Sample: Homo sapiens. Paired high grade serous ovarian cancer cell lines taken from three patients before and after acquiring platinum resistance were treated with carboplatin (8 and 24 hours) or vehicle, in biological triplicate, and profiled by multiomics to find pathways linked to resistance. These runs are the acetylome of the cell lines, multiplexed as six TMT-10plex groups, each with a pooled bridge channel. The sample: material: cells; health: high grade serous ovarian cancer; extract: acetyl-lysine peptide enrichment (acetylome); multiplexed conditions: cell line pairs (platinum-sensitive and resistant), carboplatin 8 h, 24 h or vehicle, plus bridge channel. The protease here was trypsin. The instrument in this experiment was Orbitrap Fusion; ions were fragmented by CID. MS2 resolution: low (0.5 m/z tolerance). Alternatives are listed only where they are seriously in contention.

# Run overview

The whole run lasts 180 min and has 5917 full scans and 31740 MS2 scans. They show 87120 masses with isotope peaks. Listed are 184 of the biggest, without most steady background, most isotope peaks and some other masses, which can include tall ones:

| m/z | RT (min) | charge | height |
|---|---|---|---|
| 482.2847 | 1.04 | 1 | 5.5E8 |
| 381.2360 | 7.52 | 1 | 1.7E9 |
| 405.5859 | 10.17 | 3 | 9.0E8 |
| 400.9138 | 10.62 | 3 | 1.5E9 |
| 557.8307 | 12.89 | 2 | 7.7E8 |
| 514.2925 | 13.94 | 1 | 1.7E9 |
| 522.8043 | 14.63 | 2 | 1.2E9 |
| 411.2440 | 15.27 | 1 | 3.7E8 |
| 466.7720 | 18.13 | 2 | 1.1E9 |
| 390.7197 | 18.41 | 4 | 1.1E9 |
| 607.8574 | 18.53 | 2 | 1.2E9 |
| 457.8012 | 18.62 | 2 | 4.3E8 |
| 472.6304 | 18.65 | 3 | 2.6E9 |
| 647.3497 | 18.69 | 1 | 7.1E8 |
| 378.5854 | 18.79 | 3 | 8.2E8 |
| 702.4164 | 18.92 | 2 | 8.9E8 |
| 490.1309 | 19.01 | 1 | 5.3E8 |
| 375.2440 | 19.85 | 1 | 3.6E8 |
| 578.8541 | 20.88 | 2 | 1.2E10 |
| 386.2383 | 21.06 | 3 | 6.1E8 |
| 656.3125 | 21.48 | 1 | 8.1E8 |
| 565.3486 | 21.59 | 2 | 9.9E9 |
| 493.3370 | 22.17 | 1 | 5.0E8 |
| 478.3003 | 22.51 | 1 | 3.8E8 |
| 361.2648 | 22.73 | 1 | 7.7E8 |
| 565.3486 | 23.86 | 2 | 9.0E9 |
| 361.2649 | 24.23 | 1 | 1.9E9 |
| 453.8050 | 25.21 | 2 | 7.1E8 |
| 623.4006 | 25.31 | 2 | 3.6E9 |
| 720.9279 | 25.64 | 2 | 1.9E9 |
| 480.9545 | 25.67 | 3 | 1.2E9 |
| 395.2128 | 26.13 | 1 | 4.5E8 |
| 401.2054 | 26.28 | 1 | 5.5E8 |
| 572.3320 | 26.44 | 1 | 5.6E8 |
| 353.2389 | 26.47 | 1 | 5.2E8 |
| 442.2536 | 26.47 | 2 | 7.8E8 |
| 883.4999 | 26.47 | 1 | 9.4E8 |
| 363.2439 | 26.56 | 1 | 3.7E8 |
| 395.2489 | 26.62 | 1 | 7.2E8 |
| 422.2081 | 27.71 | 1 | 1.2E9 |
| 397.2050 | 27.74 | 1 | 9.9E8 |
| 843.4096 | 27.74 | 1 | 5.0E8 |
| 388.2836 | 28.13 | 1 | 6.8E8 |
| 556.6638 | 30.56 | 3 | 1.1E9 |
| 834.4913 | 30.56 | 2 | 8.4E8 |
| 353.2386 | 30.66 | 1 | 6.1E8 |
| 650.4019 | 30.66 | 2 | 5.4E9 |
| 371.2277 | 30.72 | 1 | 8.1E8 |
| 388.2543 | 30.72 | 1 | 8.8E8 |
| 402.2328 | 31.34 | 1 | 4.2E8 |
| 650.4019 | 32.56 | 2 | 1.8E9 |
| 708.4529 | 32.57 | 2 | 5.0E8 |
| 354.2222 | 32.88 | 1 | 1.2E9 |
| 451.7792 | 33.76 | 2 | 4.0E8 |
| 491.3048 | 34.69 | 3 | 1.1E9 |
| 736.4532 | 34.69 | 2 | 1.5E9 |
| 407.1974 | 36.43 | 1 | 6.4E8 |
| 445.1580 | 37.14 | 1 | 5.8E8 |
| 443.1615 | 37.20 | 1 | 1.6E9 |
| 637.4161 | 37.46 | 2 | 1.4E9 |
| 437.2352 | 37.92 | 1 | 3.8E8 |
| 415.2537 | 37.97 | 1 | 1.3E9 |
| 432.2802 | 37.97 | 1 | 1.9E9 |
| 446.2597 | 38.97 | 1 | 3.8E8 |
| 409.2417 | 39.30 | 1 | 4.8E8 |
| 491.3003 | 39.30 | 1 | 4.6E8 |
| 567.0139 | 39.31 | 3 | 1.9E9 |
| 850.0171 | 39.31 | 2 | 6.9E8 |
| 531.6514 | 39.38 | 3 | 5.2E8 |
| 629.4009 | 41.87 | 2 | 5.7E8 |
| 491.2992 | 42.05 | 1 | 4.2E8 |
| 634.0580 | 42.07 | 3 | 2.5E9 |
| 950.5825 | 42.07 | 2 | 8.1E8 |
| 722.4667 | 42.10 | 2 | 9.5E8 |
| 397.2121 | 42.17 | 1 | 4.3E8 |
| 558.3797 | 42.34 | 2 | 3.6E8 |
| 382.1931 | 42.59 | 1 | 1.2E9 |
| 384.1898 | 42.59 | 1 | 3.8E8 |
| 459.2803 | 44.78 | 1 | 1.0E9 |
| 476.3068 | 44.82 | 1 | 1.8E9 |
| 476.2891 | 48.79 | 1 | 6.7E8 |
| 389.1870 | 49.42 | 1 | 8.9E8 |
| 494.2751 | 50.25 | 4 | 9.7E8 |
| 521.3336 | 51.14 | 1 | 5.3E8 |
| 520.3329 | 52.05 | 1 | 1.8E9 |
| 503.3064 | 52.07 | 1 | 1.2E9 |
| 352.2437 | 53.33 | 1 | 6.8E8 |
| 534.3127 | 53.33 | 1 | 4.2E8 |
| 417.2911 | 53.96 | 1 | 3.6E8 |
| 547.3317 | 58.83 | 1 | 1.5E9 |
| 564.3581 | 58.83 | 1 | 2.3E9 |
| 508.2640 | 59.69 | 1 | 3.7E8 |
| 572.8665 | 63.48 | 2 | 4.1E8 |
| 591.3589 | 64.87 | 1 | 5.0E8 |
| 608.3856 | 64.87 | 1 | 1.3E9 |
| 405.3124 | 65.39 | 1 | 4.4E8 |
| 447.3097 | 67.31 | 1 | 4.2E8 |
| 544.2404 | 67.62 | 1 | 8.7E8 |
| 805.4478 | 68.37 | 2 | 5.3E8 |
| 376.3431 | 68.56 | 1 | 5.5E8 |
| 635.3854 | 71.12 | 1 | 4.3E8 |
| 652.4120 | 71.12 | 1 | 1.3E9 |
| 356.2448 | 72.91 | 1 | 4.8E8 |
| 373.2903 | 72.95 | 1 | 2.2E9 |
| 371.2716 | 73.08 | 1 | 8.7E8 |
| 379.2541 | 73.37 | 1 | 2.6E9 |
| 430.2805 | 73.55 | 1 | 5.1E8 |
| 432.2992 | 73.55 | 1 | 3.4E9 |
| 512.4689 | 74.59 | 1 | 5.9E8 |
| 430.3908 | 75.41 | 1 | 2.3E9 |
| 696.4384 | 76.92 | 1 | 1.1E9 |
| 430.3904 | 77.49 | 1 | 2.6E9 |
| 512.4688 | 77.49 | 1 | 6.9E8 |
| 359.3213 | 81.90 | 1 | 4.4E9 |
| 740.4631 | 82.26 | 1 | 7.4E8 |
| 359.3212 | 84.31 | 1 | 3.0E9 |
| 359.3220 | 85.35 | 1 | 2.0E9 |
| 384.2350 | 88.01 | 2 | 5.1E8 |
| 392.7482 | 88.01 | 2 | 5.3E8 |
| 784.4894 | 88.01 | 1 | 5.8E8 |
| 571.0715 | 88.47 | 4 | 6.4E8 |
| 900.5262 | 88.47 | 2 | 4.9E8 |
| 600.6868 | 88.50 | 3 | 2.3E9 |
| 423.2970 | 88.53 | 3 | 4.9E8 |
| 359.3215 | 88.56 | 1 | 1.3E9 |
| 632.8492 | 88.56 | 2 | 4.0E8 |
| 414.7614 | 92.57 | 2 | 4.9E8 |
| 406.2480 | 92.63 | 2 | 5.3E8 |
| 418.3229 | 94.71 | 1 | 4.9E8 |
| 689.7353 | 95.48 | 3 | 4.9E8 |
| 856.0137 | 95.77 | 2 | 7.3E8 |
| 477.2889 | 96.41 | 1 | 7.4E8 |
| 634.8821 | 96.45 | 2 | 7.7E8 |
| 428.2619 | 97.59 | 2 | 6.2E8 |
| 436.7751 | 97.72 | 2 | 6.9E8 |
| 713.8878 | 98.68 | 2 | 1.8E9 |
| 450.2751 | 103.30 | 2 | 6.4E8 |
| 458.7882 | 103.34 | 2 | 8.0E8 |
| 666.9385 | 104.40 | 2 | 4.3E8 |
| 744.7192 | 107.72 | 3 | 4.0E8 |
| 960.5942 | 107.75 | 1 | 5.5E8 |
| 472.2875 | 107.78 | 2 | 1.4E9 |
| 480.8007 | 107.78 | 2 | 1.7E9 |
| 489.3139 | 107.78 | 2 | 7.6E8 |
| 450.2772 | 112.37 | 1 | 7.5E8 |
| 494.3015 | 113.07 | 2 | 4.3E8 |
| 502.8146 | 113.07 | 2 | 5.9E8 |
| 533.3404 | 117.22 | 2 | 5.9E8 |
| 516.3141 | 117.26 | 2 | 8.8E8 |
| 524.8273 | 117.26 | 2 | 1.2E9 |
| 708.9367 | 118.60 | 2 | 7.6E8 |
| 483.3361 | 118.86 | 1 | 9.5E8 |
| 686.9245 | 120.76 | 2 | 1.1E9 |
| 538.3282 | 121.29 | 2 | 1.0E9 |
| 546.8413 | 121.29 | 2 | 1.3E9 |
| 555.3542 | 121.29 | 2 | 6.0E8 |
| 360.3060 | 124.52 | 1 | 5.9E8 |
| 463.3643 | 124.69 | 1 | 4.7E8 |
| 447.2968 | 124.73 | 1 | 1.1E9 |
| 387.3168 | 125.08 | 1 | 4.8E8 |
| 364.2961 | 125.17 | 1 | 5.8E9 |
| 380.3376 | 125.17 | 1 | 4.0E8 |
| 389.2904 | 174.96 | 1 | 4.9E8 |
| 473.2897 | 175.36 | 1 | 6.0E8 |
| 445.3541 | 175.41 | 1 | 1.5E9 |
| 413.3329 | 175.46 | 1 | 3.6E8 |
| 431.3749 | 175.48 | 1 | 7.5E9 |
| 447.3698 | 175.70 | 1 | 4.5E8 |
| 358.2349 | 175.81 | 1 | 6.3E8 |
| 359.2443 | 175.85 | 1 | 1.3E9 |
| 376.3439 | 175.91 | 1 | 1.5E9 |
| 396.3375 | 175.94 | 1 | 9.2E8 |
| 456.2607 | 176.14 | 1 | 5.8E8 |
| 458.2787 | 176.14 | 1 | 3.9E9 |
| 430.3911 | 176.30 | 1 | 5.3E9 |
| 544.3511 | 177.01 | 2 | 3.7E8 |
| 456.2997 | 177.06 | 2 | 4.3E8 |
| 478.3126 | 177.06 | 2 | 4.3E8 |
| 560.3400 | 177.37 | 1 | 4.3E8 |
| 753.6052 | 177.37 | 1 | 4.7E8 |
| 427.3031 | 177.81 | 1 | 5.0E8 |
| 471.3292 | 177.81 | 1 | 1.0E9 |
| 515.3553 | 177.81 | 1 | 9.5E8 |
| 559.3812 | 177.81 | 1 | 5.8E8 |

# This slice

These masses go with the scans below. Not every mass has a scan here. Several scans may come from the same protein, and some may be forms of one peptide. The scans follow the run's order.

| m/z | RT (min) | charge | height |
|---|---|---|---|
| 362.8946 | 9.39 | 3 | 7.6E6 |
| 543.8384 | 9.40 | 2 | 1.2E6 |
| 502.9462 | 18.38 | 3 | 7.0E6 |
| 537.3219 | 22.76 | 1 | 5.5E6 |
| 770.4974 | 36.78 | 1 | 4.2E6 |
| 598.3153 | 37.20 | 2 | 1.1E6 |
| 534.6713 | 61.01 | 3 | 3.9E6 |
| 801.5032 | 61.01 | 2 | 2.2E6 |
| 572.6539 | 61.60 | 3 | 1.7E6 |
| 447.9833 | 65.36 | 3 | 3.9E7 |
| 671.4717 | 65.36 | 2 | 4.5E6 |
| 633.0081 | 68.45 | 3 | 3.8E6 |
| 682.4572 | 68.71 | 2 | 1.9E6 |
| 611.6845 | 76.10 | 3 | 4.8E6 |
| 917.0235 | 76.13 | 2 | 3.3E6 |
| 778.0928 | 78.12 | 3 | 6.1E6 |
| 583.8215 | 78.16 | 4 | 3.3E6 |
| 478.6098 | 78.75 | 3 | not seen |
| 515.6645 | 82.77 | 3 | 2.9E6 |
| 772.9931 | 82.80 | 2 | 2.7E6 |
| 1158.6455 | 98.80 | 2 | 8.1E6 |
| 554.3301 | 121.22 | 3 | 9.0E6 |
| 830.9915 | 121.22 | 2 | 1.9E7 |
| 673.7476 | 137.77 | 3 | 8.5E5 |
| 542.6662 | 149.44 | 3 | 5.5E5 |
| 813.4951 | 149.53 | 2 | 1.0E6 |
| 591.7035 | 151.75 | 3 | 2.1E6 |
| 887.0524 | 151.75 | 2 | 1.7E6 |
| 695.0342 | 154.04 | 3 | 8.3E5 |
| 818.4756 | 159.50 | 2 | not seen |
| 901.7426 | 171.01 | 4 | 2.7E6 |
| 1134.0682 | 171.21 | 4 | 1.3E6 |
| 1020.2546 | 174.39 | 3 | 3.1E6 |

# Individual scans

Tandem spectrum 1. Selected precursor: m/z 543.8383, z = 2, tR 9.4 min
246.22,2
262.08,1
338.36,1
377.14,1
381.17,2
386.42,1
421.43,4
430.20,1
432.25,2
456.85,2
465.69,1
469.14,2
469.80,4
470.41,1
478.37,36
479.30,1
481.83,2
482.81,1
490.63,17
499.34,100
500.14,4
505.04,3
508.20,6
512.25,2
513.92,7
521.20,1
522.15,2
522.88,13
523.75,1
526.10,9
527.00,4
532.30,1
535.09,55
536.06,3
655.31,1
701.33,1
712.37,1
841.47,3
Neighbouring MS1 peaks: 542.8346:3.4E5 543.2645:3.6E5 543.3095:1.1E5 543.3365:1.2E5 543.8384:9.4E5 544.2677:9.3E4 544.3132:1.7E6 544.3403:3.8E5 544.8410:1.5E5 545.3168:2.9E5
Fragment assignments:
mz,ion
499.34,b(2)
841.47,b(5)
421.43,b(5)²⁺
535.09,precursor-H2O²⁺
Potential peptides:
  (tmt)-RLRGEAR 0.95
Protein: LEM domain-containing protein 2 (LEMD2, Q8NC56)

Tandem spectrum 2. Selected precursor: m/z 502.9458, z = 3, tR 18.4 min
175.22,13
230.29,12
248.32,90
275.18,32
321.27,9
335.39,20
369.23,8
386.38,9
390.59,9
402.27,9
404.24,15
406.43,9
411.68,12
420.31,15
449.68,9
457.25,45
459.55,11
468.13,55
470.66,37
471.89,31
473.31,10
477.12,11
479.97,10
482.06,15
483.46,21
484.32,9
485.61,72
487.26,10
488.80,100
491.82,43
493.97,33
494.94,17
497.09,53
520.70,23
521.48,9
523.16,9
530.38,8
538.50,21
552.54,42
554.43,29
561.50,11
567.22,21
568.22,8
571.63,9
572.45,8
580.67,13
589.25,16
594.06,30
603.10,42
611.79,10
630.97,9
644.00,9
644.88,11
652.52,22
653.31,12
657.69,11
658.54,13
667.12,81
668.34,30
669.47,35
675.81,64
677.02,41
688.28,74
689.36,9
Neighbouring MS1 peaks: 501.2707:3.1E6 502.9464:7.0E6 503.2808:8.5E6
Fragment assignments:
mz,ion
175.22,y(1)
404.24,y(3)
567.22,y(4)
561.50,y(9)²⁺
386.38,b(1)
483.46,b(2)
669.47,b(4)
470.66,b(6)²⁺
552.54,b(7)²⁺
603.10,b(8)²⁺
667.12,b(9)²⁺
497.09,precursor-H2O³⁺
568.22,y(4) 13C
Potential peptides:
  (tmt)-RPGEK(ac)TYTQR 0.99
Protein: Splicing factor, proline- and glutamine-rich (SFPQ, P23246)

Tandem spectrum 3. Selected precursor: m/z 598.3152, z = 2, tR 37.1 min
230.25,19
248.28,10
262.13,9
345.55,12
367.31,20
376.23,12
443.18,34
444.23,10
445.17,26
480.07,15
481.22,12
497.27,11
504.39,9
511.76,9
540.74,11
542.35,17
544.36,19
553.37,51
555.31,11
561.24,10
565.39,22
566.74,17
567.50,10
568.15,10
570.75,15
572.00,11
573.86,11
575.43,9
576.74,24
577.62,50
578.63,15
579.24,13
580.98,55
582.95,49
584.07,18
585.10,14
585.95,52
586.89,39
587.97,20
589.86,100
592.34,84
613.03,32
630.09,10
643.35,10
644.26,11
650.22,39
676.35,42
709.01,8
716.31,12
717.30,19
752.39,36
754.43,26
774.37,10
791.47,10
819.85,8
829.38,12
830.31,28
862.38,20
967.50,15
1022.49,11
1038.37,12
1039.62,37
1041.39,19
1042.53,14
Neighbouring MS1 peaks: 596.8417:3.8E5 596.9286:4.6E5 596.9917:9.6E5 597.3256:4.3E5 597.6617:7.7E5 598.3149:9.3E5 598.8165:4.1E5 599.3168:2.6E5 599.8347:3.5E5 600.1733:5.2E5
Fragment assignments:
mz,ion
553.37,y(4)
716.31,y(5)
829.38,y(6)
367.31,b(1)
643.35,b(3)
Potential peptides:
  (tmt)-HLYFAC(cam)R 0.85
Protein: Golgi apparatus protein 1 (GLG1, Q92896)

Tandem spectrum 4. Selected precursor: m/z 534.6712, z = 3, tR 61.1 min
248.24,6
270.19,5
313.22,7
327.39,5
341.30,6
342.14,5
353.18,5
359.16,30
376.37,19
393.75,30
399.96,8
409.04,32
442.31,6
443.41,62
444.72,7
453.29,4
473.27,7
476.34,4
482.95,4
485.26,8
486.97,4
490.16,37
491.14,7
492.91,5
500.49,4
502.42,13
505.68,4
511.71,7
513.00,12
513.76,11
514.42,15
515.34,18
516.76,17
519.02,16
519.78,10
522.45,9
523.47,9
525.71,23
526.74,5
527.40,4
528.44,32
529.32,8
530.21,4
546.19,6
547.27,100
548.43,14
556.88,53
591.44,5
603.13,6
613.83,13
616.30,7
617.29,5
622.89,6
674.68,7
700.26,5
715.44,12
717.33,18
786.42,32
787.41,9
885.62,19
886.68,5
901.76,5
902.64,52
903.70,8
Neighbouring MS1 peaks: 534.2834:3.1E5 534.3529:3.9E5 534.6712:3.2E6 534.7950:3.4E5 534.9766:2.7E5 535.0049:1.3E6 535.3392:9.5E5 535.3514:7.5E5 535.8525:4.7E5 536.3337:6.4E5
Fragment assignments:
mz,ion
376.37,y(1)
490.16,y(2)
547.27,y(3)
717.33,y(4)
409.04,y(5)²⁺
515.34,b(3)
616.30,b(4)
715.44,b(5)
786.42,b(6)
393.75,b(6)²⁺
885.62,b(7)
443.41,b(7)²⁺
528.44,b(8)²⁺
556.88,b(9)²⁺
613.83,b(10)²⁺
473.27,y(2)-NH3
359.16,y(4)²⁺ or y(1)-NH3
491.14,y(2) 13C
548.43,y(3) 13C
787.41,b(6) 13C
886.68,b(7) 13C
Potential peptides:
  (tmt)-SVVTVAVK(ac)GNK(tmt) 0.99
Protein: Zinc finger protein 638 (ZNF638, Q14966)

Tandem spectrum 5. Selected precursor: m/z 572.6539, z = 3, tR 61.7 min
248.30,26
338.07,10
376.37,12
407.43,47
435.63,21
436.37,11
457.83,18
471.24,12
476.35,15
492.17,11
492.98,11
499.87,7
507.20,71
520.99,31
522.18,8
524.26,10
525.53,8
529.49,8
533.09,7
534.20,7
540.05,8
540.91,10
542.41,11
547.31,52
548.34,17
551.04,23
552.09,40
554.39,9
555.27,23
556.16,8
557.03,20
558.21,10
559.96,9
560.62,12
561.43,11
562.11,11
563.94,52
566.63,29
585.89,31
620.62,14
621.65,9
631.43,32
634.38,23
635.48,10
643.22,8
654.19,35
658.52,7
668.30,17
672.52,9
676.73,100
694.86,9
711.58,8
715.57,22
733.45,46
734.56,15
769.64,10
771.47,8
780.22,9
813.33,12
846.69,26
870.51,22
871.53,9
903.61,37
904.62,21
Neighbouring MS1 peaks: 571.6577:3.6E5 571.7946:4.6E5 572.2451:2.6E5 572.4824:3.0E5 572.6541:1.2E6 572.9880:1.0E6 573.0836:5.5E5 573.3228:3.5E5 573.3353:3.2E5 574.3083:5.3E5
Fragment assignments:
mz,ion
476.35,y(3)
547.31,y(4)
407.43,y(6)²⁺
870.51,y(7)
634.38,b(3)
733.45,b(4)
903.61,b(6)
520.99,b(7)²⁺
771.47,b(11)²⁺
658.52,y(5)-H2O
548.34,y(4) 13C
635.48,b(3) 13C
734.56,b(4) 13C
871.53,y(7) 13C
904.62,b(6) 13C
Potential peptides:
  (tmt)-QLYVLGHEAMK(ac)R 0.99
Protein: Ubiquitin-like modifier-activating enzyme 1 (UBA1, P22314)

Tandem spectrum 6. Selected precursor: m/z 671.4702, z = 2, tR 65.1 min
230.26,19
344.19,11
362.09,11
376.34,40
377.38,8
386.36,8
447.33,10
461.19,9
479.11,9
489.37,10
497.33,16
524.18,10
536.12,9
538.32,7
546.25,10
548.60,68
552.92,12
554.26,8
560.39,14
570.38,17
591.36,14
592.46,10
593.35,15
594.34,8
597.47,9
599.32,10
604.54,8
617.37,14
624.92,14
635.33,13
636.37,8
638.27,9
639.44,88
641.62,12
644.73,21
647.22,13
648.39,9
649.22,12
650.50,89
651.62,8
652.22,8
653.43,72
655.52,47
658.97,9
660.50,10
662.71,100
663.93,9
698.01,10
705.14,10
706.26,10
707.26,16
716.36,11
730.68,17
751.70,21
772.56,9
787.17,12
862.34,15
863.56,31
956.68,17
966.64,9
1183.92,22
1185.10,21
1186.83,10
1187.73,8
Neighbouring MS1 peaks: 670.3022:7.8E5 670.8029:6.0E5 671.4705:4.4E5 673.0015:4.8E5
Fragment assignments:
mz,ion
376.34,y(1)
447.33,y(2)
560.39,y(3)
772.56,y(5)
956.68,y(7)
479.11,y(7)²⁺
386.36,b(1)
570.38,b(3)
966.64,b(7)
652.22,b(4)-NH3
662.71,precursor-H2O²⁺
377.38,y(1) 13C
Potential peptides:
  (tmt)-RALVILAK(tmt) 0.95
Protein: Parkinson disease protein 7 (PARK7, Q99497)

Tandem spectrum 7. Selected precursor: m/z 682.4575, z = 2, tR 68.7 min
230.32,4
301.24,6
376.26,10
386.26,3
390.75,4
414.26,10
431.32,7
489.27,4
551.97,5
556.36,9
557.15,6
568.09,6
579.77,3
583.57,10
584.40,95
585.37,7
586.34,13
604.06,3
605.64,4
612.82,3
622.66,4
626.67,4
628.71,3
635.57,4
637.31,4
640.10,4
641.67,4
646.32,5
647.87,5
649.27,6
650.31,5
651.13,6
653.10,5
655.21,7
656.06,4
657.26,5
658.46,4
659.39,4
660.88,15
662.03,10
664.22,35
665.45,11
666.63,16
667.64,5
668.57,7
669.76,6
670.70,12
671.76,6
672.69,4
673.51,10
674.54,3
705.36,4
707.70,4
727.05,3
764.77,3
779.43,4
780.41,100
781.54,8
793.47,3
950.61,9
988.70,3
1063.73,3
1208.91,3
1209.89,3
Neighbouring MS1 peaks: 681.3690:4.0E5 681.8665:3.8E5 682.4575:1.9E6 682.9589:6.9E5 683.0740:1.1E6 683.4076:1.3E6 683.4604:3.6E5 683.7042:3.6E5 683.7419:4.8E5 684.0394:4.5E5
Fragment assignments:
mz,ion
376.26,y(1)
489.27,y(2)
586.34,y(3)
780.41,y(5)
390.75,y(5)²⁺
950.61,y(6)
1063.73,y(7)
301.24,b(1)
414.26,b(2)
584.40,b(3)
988.70,b(7)
386.26,a(2)
556.36,a(3)
673.51,precursor-H2O²⁺
585.37,b(3) 13C
781.54,y(5) 13C
Potential peptides:
  (tmt)-ALK(ac)PPPIK(tmt) 0.99
Protein: X-ray repair cross-complementing protein 6 (XRCC6, P12956)

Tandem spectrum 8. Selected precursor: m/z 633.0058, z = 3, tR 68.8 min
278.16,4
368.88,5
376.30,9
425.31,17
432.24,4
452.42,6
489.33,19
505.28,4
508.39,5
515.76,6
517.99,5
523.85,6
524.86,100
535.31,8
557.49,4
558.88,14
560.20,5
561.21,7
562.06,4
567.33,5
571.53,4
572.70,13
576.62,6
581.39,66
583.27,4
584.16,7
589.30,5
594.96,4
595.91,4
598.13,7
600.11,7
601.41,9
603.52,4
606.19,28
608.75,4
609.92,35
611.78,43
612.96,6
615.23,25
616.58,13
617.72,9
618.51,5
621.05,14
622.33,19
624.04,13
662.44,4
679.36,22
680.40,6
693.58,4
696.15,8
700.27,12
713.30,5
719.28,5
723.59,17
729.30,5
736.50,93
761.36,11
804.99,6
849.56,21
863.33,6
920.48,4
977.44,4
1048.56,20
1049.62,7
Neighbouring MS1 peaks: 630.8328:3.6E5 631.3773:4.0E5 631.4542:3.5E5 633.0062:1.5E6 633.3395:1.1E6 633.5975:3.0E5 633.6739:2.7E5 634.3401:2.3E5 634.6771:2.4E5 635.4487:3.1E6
Fragment assignments:
mz,ion
622.33,y(4)
679.36,y(5)
736.50,y(6)
849.56,y(7)
425.31,y(7)²⁺
920.48,y(8)
517.99,y(9)²⁺
571.53,b(3)
700.27,b(4)
863.33,b(5)
977.44,b(6)
489.33,b(6)²⁺
1048.56,b(7)
524.86,b(7)²⁺
581.39,b(8)²⁺
609.92,b(9)²⁺
723.59,b(11)²⁺
804.99,b(12)²⁺
680.40,y(5) 13C
1049.62,b(7) 13C
Potential peptides:
  (tmt)-EVLEYNAIGGK(ac)YNR 0.99
Protein: Farnesyl pyrophosphate synthase (FDPS, P14324)

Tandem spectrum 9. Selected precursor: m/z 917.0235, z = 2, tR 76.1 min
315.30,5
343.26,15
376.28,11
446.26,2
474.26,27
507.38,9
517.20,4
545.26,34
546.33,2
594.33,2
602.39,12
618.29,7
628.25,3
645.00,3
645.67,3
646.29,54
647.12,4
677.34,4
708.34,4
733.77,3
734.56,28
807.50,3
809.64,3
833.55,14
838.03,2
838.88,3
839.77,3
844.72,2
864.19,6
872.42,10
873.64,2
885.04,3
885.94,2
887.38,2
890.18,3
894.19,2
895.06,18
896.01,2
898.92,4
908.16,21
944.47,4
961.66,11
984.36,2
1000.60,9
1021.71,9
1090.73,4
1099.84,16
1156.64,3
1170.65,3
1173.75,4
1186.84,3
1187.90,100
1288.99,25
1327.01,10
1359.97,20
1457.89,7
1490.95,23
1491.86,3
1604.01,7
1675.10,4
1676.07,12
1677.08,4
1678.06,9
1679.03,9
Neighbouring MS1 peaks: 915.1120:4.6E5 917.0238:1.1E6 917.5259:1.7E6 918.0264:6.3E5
Fragment assignments:
mz,ion
376.28,y(1)
507.38,y(2)
677.34,y(3)
734.56,y(4)
833.55,y(5)
961.66,y(6)
1090.73,y(7)
1187.90,y(8)
594.33,y(8)²⁺
1288.99,y(9)
645.00,y(9)²⁺
1359.97,y(10)
1490.95,y(11)
343.26,b(1)
474.26,b(2)
545.26,b(3)
646.29,b(4)
872.42,b(6)
1000.60,b(7)
1099.84,b(8)
1156.64,b(9)
1327.01,b(10)
1457.89,b(11)
1170.65,y(8)-NH3
628.25,b(4)-H2O
315.30,a(1)
446.26,a(2)
908.16,precursor-H2O²⁺
546.33,b(3) 13C
647.12,b(4) 13C
1491.86,y(11) 13C
Potential peptides:
  (tmt)-IMATPEQVGK(ac)MK(tmt) 0.99
Protein: X-ray repair cross-complementing protein 6 (XRCC6, P12956)

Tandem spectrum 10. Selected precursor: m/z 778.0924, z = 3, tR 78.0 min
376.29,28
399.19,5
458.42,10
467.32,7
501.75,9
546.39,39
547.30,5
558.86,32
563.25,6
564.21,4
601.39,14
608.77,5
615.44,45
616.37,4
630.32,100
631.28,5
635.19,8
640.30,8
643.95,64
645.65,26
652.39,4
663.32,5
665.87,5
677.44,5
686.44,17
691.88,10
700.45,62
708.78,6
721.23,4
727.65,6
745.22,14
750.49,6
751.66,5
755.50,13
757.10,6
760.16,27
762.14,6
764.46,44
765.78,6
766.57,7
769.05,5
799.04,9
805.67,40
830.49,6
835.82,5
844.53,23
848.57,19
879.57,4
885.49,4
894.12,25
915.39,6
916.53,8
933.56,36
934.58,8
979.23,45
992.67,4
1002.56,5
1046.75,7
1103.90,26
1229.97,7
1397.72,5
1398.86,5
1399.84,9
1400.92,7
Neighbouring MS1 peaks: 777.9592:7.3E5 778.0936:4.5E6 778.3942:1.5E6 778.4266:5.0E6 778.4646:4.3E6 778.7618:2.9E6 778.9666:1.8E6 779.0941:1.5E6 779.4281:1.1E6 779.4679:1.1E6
Fragment assignments:
mz,ion
376.29,y(1)
546.39,y(2)
645.65,y(3)
805.67,y(4)
933.56,y(5)
1046.75,y(6)
1103.90,y(7)
640.30,b(3)
727.65,b(4)
1002.56,b(6)
501.75,b(6)²⁺
558.86,b(7)²⁺
615.44,b(8)²⁺
643.95,b(9)²⁺
1399.84,b(10)
700.45,b(10)²⁺
764.46,b(11)²⁺
844.53,b(12)²⁺
894.12,b(13)²⁺
979.23,b(14)²⁺
916.53,y(5)-NH3
635.19,b(9)-H2O²⁺
755.50,b(11)-H2O²⁺
547.30,y(2) 13C
934.58,y(5) 13C
1400.92,b(10) 13C
Potential peptides:
  (tmt)-C(cam)IHSFQNLGIQC(cam)VK(ac)K(tmt) 0.99
Protein: Transcription factor p65 (RELA, Q04206)

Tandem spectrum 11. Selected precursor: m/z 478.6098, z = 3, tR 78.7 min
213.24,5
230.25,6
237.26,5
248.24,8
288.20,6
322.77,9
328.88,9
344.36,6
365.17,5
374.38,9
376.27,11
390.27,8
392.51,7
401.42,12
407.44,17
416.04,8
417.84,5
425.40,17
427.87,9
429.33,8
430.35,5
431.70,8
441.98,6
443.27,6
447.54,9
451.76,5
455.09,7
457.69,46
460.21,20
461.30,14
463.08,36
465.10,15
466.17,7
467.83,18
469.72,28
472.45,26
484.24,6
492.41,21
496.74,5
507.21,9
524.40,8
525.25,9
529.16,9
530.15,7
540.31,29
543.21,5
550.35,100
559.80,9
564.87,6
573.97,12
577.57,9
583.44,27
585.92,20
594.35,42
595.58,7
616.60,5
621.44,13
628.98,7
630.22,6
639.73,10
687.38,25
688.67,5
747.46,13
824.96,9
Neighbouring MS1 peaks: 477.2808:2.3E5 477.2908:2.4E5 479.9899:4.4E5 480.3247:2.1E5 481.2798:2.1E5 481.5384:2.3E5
Fragment assignments:
mz,ion
288.20,y(2)
425.40,y(3)
213.24,y(3)²⁺
540.31,y(4)
687.38,y(5)
344.36,y(5)²⁺
429.33,y(6)²⁺
577.57,b(3)
747.46,b(4)
374.38,b(4)²⁺
573.97,b(7)²⁺
Potential peptides:
  (tmt)-ISFK(ac)FDHLR 0.95
Protein: F-actin-capping protein subunit alpha-1 (CAPZA1, P52907)

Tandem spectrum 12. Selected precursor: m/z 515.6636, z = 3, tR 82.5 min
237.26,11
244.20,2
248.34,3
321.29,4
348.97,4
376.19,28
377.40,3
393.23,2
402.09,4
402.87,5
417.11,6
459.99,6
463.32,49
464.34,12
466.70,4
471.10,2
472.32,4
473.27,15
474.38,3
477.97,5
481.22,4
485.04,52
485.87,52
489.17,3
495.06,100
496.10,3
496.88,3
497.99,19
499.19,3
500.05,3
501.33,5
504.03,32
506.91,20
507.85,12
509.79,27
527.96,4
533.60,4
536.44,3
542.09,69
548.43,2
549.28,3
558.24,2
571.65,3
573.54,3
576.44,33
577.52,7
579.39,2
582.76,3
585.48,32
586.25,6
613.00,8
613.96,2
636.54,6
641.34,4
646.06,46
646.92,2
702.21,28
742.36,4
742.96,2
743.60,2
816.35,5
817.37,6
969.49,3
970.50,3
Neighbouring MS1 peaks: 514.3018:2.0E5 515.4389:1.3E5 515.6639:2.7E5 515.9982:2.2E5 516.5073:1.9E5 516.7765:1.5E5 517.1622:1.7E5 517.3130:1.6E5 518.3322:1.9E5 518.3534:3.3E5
Fragment assignments:
mz,ion
376.19,y(1)
463.32,y(2)
576.44,y(3)
501.33,b(3)
742.36,b(5)
969.49,b(7)
485.04,b(7)²⁺
542.09,b(8)²⁺
585.48,b(9)²⁺
473.27,a(3)
509.79,precursor-H2O³⁺
464.34,y(2) 13C
577.52,y(3) 13C
Potential peptides:
  (tmt)-ISALQGK(ac)LSK(tmt) 0.95
Protein: Zinc finger protein 638 (ZNF638, Q14966)

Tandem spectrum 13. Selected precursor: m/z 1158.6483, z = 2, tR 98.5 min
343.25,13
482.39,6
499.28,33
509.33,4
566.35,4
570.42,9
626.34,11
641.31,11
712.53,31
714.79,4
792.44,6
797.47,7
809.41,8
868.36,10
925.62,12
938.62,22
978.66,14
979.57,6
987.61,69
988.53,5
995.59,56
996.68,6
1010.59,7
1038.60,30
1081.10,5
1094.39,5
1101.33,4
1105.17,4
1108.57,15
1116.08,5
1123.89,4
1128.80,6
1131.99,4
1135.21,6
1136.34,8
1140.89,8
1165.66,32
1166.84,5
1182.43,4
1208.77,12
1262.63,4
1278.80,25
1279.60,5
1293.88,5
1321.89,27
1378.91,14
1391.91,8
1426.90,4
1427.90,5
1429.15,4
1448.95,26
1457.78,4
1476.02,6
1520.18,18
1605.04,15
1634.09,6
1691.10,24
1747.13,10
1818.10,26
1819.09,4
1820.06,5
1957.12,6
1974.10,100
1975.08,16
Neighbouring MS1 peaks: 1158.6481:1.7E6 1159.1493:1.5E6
Fragment assignments:
mz,ion
499.28,y(4)
570.42,y(5)
641.31,y(6)
712.53,y(7)
938.62,y(9)
995.59,y(10)
1108.57,y(11)
1165.66,y(12)
1278.80,y(13)
1391.91,y(14)
1448.95,y(15)
1634.09,y(17)
1691.10,y(18)
1974.10,y(21)
987.61,y(21)²⁺
343.25,b(1)
626.34,b(4)
797.47,b(6)
925.62,b(8)
1038.60,b(9)
1208.77,b(11)
1321.89,b(12)
1378.91,b(13)
1476.02,b(14)
1605.04,b(15)
1747.13,b(17)
1818.10,b(18)
482.39,y(4)-NH3
1957.12,y(21)-NH3
1457.78,b(14)-H2O
1010.59,a(9)
1123.89,a(10)
1293.88,a(12)
978.66,y(10)-NH3 or y(21)-H2O²⁺
996.68,y(10) 13C
1166.84,y(12) 13C
1279.60,y(13) 13C
1819.09,b(18) 13C
1975.08,y(21) 13C
Potential peptides:
  (tmt)-LPGEGNAGLLGLGPEAAAPGK(ac)R 0.99
Protein: Bromodomain-containing protein 2 (BRD2, P25440)

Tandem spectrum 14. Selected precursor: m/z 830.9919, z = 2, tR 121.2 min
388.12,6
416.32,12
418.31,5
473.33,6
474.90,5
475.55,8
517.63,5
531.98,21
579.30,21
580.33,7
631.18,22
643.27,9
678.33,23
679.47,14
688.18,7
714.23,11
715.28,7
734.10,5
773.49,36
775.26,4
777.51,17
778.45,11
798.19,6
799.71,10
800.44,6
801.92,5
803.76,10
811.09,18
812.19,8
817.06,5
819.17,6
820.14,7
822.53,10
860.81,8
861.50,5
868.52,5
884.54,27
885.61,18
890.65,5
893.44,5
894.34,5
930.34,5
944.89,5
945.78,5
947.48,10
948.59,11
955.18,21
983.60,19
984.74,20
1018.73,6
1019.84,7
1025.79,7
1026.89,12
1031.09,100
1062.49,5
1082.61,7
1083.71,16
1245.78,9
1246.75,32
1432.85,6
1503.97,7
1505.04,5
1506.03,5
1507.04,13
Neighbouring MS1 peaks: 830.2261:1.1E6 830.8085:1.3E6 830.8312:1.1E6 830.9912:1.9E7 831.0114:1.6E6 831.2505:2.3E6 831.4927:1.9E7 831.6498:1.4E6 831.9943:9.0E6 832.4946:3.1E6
Fragment assignments:
mz,ion
643.27,y(6)
714.23,y(7)
884.54,y(9)
983.60,y(10)
1082.61,y(11)
1245.78,y(12)
416.32,b(1)
579.30,b(2)
678.33,b(3)
777.51,b(4)
947.48,b(6)
1018.73,b(7)
388.12,a(1)
580.33,b(2) 13C
885.61,y(9) 13C
Potential peptides:
  (tmt)-WYVVGLAGNAILR 0.99
Protein: Neutrophil gelatinase-associated lipocalin (LCN2, P80188)

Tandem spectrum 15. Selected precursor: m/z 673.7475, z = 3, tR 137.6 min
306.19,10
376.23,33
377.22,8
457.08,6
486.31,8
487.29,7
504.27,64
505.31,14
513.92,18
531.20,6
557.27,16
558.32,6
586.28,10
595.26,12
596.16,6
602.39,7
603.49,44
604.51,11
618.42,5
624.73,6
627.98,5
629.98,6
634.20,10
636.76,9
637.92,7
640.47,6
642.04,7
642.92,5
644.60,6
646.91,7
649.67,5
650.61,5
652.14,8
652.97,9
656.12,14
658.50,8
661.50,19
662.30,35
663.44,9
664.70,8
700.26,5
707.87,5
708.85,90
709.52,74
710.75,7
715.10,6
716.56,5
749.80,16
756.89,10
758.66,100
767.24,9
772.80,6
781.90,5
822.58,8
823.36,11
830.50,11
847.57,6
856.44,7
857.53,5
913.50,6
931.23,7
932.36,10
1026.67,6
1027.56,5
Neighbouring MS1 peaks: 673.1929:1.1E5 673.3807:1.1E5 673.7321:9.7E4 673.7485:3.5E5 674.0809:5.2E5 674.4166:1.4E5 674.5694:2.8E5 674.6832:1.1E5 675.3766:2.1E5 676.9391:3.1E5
Fragment assignments:
mz,ion
376.23,y(1)
504.27,y(2)
603.49,y(3)
716.56,y(4)
830.50,y(5)
557.27,b(3)
856.44,b(6)
913.50,b(7)
1026.67,b(8)
513.92,b(8)²⁺
595.26,b(9)²⁺
708.85,b(11)²⁺
758.66,b(12)²⁺
822.58,b(13)²⁺
486.31,y(2)-H2O
586.28,b(9)-H2O²⁺ or y(3)-NH3
377.22,y(1) 13C
505.31,y(2) 13C
558.32,b(3) 13C
604.51,y(3) 13C
857.53,b(6) 13C
Potential peptides:
  (tmt)-DIVISVGIYNLVQK(tmt) 0.99
Protein: X-ray repair cross-complementing protein 6 (XRCC6, P12956)

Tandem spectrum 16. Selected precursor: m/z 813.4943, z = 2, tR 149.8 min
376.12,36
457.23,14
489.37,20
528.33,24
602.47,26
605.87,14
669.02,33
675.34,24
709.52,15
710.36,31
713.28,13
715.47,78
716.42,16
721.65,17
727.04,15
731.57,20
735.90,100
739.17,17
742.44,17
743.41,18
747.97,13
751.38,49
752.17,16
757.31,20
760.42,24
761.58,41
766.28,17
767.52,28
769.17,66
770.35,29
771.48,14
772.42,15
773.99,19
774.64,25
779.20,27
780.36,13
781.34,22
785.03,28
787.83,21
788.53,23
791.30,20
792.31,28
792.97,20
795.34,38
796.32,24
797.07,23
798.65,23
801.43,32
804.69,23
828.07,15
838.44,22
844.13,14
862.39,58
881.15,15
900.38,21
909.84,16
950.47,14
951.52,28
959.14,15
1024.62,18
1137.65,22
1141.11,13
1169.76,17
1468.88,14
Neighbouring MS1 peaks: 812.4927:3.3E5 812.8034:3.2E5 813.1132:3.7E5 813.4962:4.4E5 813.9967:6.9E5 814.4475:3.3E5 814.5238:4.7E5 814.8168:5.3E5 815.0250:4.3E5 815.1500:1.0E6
Fragment assignments:
mz,ion
376.12,y(1)
489.37,y(2)
602.47,y(3)
788.53,y(4)
951.52,y(5)
1169.76,y(7)
457.23,b(2)
528.33,b(3)
675.34,b(4)
838.44,b(5)
1024.62,b(6)
1137.65,b(7)
804.69,precursor-H2O²⁺
Potential peptides:
  (tmt)-NLAFYWILK(tmt) 0.90
Protein: Retinoid-inducible serine carboxypeptidase (SCPEP1, Q9HB40)

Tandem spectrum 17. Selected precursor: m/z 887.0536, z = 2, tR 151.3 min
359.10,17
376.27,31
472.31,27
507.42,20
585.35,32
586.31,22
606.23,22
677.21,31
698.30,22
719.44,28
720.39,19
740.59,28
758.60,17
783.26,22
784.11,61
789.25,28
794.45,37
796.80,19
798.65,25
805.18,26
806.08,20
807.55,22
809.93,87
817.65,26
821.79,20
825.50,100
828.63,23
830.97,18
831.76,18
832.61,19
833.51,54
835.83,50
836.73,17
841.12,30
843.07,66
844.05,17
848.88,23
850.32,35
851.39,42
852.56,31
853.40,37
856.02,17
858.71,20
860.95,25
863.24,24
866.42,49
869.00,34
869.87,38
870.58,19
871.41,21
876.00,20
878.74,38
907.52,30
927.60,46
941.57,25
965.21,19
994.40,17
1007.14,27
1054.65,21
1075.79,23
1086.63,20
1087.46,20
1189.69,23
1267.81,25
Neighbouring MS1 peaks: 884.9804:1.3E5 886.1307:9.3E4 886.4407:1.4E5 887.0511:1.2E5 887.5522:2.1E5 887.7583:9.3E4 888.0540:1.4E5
Fragment assignments:
mz,ion
376.27,y(1)
507.42,y(2)
606.23,y(3)
719.44,y(4)
832.61,y(5)
1075.79,y(7)
359.10,b(1)
472.31,b(2)
585.35,b(3)
698.30,b(4)
941.57,b(6)
1054.65,b(7)
794.45,b(5)-H2O
Potential peptides:
  (tmt)-ELIINEILVMK(tmt) 0.99
Protein: Serine/threonine-protein kinase PAK 2 (PAK2, Q13177)

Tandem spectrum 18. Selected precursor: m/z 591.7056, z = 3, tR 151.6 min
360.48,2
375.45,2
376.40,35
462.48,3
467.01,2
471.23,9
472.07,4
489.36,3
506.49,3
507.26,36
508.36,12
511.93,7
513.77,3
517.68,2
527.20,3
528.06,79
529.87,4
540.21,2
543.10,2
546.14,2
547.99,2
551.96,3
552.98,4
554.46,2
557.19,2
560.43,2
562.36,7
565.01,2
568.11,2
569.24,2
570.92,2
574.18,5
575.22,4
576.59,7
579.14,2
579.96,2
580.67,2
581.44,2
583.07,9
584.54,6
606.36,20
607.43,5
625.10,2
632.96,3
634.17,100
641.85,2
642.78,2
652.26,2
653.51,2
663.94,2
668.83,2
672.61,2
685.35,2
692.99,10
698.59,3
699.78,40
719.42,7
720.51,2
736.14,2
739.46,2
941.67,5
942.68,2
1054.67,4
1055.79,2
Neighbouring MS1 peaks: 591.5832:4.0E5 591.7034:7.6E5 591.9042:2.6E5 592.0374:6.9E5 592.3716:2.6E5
The same neutral mass as scan 17, in a different charge state and at about the same time. Recurring here: scan 17's b(4), b(6), b(7), y(1), y(2), y(3) and y(4).
Fragment assignments:
mz,ion
376.40,y(1)
507.26,y(2)
606.36,y(3)
719.42,y(4)
698.59,b(4)
941.67,b(6)
471.23,b(6)²⁺
1054.67,b(7)
528.06,b(7)²⁺
584.54,b(8)²⁺
634.17,b(9)²⁺
699.78,b(10)²⁺
508.36,y(2) 13C
607.43,y(3) 13C
720.51,y(4) 13C
942.68,b(6) 13C
1055.79,b(7) 13C
Potential peptides:
  (tmt)-ELIINEILVMK(tmt) 0.99
Protein: Serine/threonine-protein kinase PAK 2 (PAK2, Q13177)

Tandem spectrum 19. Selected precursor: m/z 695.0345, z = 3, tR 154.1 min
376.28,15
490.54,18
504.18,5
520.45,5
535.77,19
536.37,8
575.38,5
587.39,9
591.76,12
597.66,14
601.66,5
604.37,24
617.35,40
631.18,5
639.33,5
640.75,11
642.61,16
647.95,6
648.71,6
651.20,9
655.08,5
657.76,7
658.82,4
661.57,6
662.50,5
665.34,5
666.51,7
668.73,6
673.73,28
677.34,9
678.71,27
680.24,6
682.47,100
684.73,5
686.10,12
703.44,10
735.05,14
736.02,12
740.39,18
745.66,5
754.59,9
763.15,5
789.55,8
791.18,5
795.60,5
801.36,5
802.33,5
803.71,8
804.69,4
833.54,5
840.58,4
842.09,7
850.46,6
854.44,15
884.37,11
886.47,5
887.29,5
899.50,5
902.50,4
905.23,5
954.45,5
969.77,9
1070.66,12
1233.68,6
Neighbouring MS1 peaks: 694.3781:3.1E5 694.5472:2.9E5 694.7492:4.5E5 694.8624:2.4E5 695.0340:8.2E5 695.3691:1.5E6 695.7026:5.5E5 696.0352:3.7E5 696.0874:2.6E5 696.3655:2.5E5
Fragment assignments:
mz,ion
376.28,y(1)
490.54,y(2)
604.37,y(3)
703.44,y(4)
850.46,y(5)
884.37,b(6)
1070.66,b(7)
535.77,b(7)²⁺
1233.68,b(8)
617.35,b(8)²⁺
740.39,b(10)²⁺
854.44,b(12)²⁺
587.39,y(3)-NH3
833.54,y(5)-NH3
Potential peptides:
  (tmt)-YFGGMVWYFVNNK(tmt) 0.99
Protein: Small ribosomal subunit protein mS22 (MRPS22, P82650)

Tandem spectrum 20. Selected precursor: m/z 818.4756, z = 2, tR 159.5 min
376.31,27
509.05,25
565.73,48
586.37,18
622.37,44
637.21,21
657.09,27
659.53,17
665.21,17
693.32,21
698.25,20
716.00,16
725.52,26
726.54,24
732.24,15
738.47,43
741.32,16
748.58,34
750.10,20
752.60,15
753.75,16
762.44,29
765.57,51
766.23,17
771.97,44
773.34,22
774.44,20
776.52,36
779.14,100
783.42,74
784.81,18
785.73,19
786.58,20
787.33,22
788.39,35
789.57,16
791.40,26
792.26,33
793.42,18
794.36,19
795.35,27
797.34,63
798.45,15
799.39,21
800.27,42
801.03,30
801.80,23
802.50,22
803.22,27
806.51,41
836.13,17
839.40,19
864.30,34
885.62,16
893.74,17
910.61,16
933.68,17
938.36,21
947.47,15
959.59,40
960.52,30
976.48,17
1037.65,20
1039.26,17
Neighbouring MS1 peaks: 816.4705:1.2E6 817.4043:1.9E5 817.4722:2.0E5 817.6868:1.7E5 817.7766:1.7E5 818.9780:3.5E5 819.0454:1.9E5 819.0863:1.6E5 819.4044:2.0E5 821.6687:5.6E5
Fragment assignments:
mz,ion
797.34,y(7)
910.61,y(8)
839.40,b(4)
938.36,b(5)
1037.65,b(6)
698.25,a(3) or y(6)
798.45,y(7) 13C
Potential peptides:
  (tmt)-WFYIVVVPIDR 0.85
Protein: Receptor-type tyrosine-protein phosphatase F (PTPRF, P10586)

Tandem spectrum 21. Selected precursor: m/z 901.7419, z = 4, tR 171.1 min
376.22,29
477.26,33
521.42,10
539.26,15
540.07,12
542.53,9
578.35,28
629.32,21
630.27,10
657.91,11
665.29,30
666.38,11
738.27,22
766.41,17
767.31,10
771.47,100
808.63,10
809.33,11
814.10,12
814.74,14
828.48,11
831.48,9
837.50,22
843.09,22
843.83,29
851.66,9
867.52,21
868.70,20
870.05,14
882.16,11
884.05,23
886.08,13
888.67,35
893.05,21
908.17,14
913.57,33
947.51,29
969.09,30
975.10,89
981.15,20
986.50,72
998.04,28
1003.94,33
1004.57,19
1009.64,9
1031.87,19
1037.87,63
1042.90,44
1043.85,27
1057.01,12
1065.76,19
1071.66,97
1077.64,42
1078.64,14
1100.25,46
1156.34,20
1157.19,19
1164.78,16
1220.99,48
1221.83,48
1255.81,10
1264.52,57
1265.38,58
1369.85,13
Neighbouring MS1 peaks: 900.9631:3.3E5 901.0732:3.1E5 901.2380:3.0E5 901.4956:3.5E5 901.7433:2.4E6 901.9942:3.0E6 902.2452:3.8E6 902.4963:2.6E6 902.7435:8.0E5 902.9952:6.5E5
Fragment assignments:
mz,ion
376.22,y(1)
477.26,y(2)
578.35,y(3)
665.29,y(4)
766.41,y(5)
867.52,y(6)
1077.64,y(8)
539.26,y(8)²⁺
1065.76,y(18)²⁺
908.17,b(14)²⁺
986.50,b(16)²⁺
1042.90,b(17)²⁺
1156.34,b(19)²⁺
1220.99,b(20)²⁺
1264.52,b(21)²⁺
666.38,y(4) 13C
767.31,y(5) 13C
1078.64,y(8) 13C
Potential peptides:
  (tmt)-GSAVYAIFLHWPENGVLNLESPITTSTTK(tmt) 0.90
Protein: Tissue alpha-L-fucosidase (FUCA1, P04066)

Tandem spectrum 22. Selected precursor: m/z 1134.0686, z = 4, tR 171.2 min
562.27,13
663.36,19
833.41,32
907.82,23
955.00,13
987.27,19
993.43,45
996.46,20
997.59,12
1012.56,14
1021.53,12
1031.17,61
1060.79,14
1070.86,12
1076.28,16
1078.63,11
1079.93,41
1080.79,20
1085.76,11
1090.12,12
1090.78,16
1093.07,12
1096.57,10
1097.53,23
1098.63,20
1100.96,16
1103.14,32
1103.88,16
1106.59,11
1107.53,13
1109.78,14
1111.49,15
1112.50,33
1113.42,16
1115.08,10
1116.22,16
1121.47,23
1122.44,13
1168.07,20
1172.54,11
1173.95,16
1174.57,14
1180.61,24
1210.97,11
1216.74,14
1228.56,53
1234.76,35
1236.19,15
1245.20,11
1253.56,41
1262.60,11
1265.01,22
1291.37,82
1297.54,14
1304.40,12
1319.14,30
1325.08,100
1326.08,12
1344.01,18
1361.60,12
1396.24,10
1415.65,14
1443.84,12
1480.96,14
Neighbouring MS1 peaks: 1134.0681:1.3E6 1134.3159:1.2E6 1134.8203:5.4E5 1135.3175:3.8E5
Fragment assignments:
mz,ion
562.27,y(5)
663.36,y(6)
833.41,y(8)
996.46,y(9)
1097.53,y(10)
1443.84,y(13)
1253.56,y(23)²⁺
1060.79,y(29)³⁺
1297.54,y(35)³⁺
1325.08,b(20)²⁺
1396.24,b(22)²⁺
1079.93,b(26)³⁺
997.59,y(9) 13C
1098.63,y(10) 13C
Potential peptides:
  (tmt)-RC(cam)PHPLTFDVNNPLHLDYVMAAANLFAQTYGLTGSQDR isolated at M+1 0.85
Protein: Ubiquitin-like modifier-activating enzyme 1 (UBA1, P22314)

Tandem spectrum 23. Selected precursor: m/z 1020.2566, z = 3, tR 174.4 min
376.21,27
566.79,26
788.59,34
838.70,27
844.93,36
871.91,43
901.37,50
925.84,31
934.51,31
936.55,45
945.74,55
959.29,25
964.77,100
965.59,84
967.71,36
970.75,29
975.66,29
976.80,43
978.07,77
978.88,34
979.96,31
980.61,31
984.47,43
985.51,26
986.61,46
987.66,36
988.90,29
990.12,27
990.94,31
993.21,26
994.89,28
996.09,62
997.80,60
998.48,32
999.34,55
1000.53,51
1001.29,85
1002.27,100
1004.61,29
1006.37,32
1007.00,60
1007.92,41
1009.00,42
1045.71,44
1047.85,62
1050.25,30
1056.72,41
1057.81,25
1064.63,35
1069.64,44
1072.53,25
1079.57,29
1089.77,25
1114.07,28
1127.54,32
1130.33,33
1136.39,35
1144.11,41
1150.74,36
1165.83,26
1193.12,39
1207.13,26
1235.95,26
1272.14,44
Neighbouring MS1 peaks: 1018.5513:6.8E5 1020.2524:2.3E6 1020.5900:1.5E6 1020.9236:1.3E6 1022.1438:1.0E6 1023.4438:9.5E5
Fragment assignments: none
Potential peptides: none found

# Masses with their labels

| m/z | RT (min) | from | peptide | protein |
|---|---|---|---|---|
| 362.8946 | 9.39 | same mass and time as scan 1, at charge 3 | (tmt)-RLRGEAR | LEMD2 |
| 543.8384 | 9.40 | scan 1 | (tmt)-RLRGEAR | LEMD2 |
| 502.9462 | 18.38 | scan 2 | (tmt)-RPGEK(ac)TYTQR | SFPQ |
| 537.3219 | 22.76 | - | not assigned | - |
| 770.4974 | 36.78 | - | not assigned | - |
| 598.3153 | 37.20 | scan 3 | (tmt)-HLYFAC(cam)R | GLG1 |
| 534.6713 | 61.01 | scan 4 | (tmt)-SVVTVAVK(ac)GNK(tmt) | ZNF638 |
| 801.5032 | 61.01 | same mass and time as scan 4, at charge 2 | (tmt)-SVVTVAVK(ac)GNK(tmt) | ZNF638 |
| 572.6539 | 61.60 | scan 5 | (tmt)-QLYVLGHEAMK(ac)R | UBA1 |
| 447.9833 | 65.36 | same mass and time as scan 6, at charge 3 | (tmt)-RALVILAK(tmt) | PARK7 |
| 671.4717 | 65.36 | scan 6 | (tmt)-RALVILAK(tmt) | PARK7 |
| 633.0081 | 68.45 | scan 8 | (tmt)-EVLEYNAIGGK(ac)YNR | FDPS |
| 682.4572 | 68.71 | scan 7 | (tmt)-ALK(ac)PPPIK(tmt) | XRCC6 |
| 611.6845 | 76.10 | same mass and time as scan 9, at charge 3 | (tmt)-IMATPEQVGK(ac)MK(tmt) | XRCC6 |
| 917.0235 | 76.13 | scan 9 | (tmt)-IMATPEQVGK(ac)MK(tmt) | XRCC6 |
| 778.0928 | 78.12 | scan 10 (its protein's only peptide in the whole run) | (tmt)-C(cam)IHSFQNLGIQC(cam)VK(ac)K(tmt) | RELA (rests on one peptide) |
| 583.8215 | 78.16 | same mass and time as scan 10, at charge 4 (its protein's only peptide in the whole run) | (tmt)-C(cam)IHSFQNLGIQC(cam)VK(ac)K(tmt) | RELA (rests on one peptide) |
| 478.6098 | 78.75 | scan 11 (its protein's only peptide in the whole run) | (tmt)-ISFK(ac)FDHLR | CAPZA1 (rests on one peptide) |
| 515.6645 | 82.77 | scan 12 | (tmt)-ISALQGK(ac)LSK(tmt) | ZNF638 |
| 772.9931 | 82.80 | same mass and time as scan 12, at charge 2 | (tmt)-ISALQGK(ac)LSK(tmt) | ZNF638 |
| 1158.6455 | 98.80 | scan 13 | (tmt)-LPGEGNAGLLGLGPEAAAPGK(ac)R | BRD2 |
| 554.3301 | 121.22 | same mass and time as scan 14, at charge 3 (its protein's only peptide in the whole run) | (tmt)-WYVVGLAGNAILR | LCN2 (rests on one peptide) |
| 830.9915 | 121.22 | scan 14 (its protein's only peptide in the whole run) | (tmt)-WYVVGLAGNAILR | LCN2 (rests on one peptide) |
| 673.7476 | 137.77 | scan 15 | (tmt)-DIVISVGIYNLVQK(tmt) | XRCC6 |
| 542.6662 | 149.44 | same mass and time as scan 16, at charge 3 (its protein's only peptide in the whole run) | (tmt)-NLAFYWILK(tmt) | SCPEP1 (rests on one peptide) |
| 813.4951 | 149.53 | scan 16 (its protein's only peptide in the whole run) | (tmt)-NLAFYWILK(tmt) | SCPEP1 (rests on one peptide) |
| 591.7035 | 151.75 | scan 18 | (tmt)-ELIINEILVMK(tmt) | PAK2 |
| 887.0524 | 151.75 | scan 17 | (tmt)-ELIINEILVMK(tmt) | PAK2 |
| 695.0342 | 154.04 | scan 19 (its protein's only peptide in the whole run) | (tmt)-YFGGMVWYFVNNK(tmt) | MRPS22 (rests on one peptide) |
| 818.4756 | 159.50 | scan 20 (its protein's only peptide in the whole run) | (tmt)-WFYIVVVPIDR | PTPRF (rests on one peptide) |
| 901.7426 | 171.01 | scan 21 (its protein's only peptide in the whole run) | (tmt)-GSAVYAIFLHWPENGVLNLESPITTSTTK(tmt) | FUCA1 (rests on one peptide) |
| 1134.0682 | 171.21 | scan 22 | (tmt)-RC(cam)PHPLTFDVNNPLHLDYVMAAANLFAQTYGLTGSQDR isolated at M+1 | UBA1 |
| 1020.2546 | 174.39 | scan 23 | not assigned | - |

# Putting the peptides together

- Scans 4 and 12: 2 peptides of Zinc finger protein 638 (ZNF638, Q14966). These scans cover residues 818-828 and 1471-1480 of its 1978 residues.
- Scans 5 and 22: 2 peptides of Ubiquitin-like modifier-activating enzyme 1 (UBA1, P22314). These scans cover residues 58-69 and 747-784 of its 1058 residues.
- Scans 7, 9 and 15: 3 peptides of X-ray repair cross-complementing protein 6 (XRCC6, P12956). These scans cover residues 266-287 and 452-463 of its 609 residues.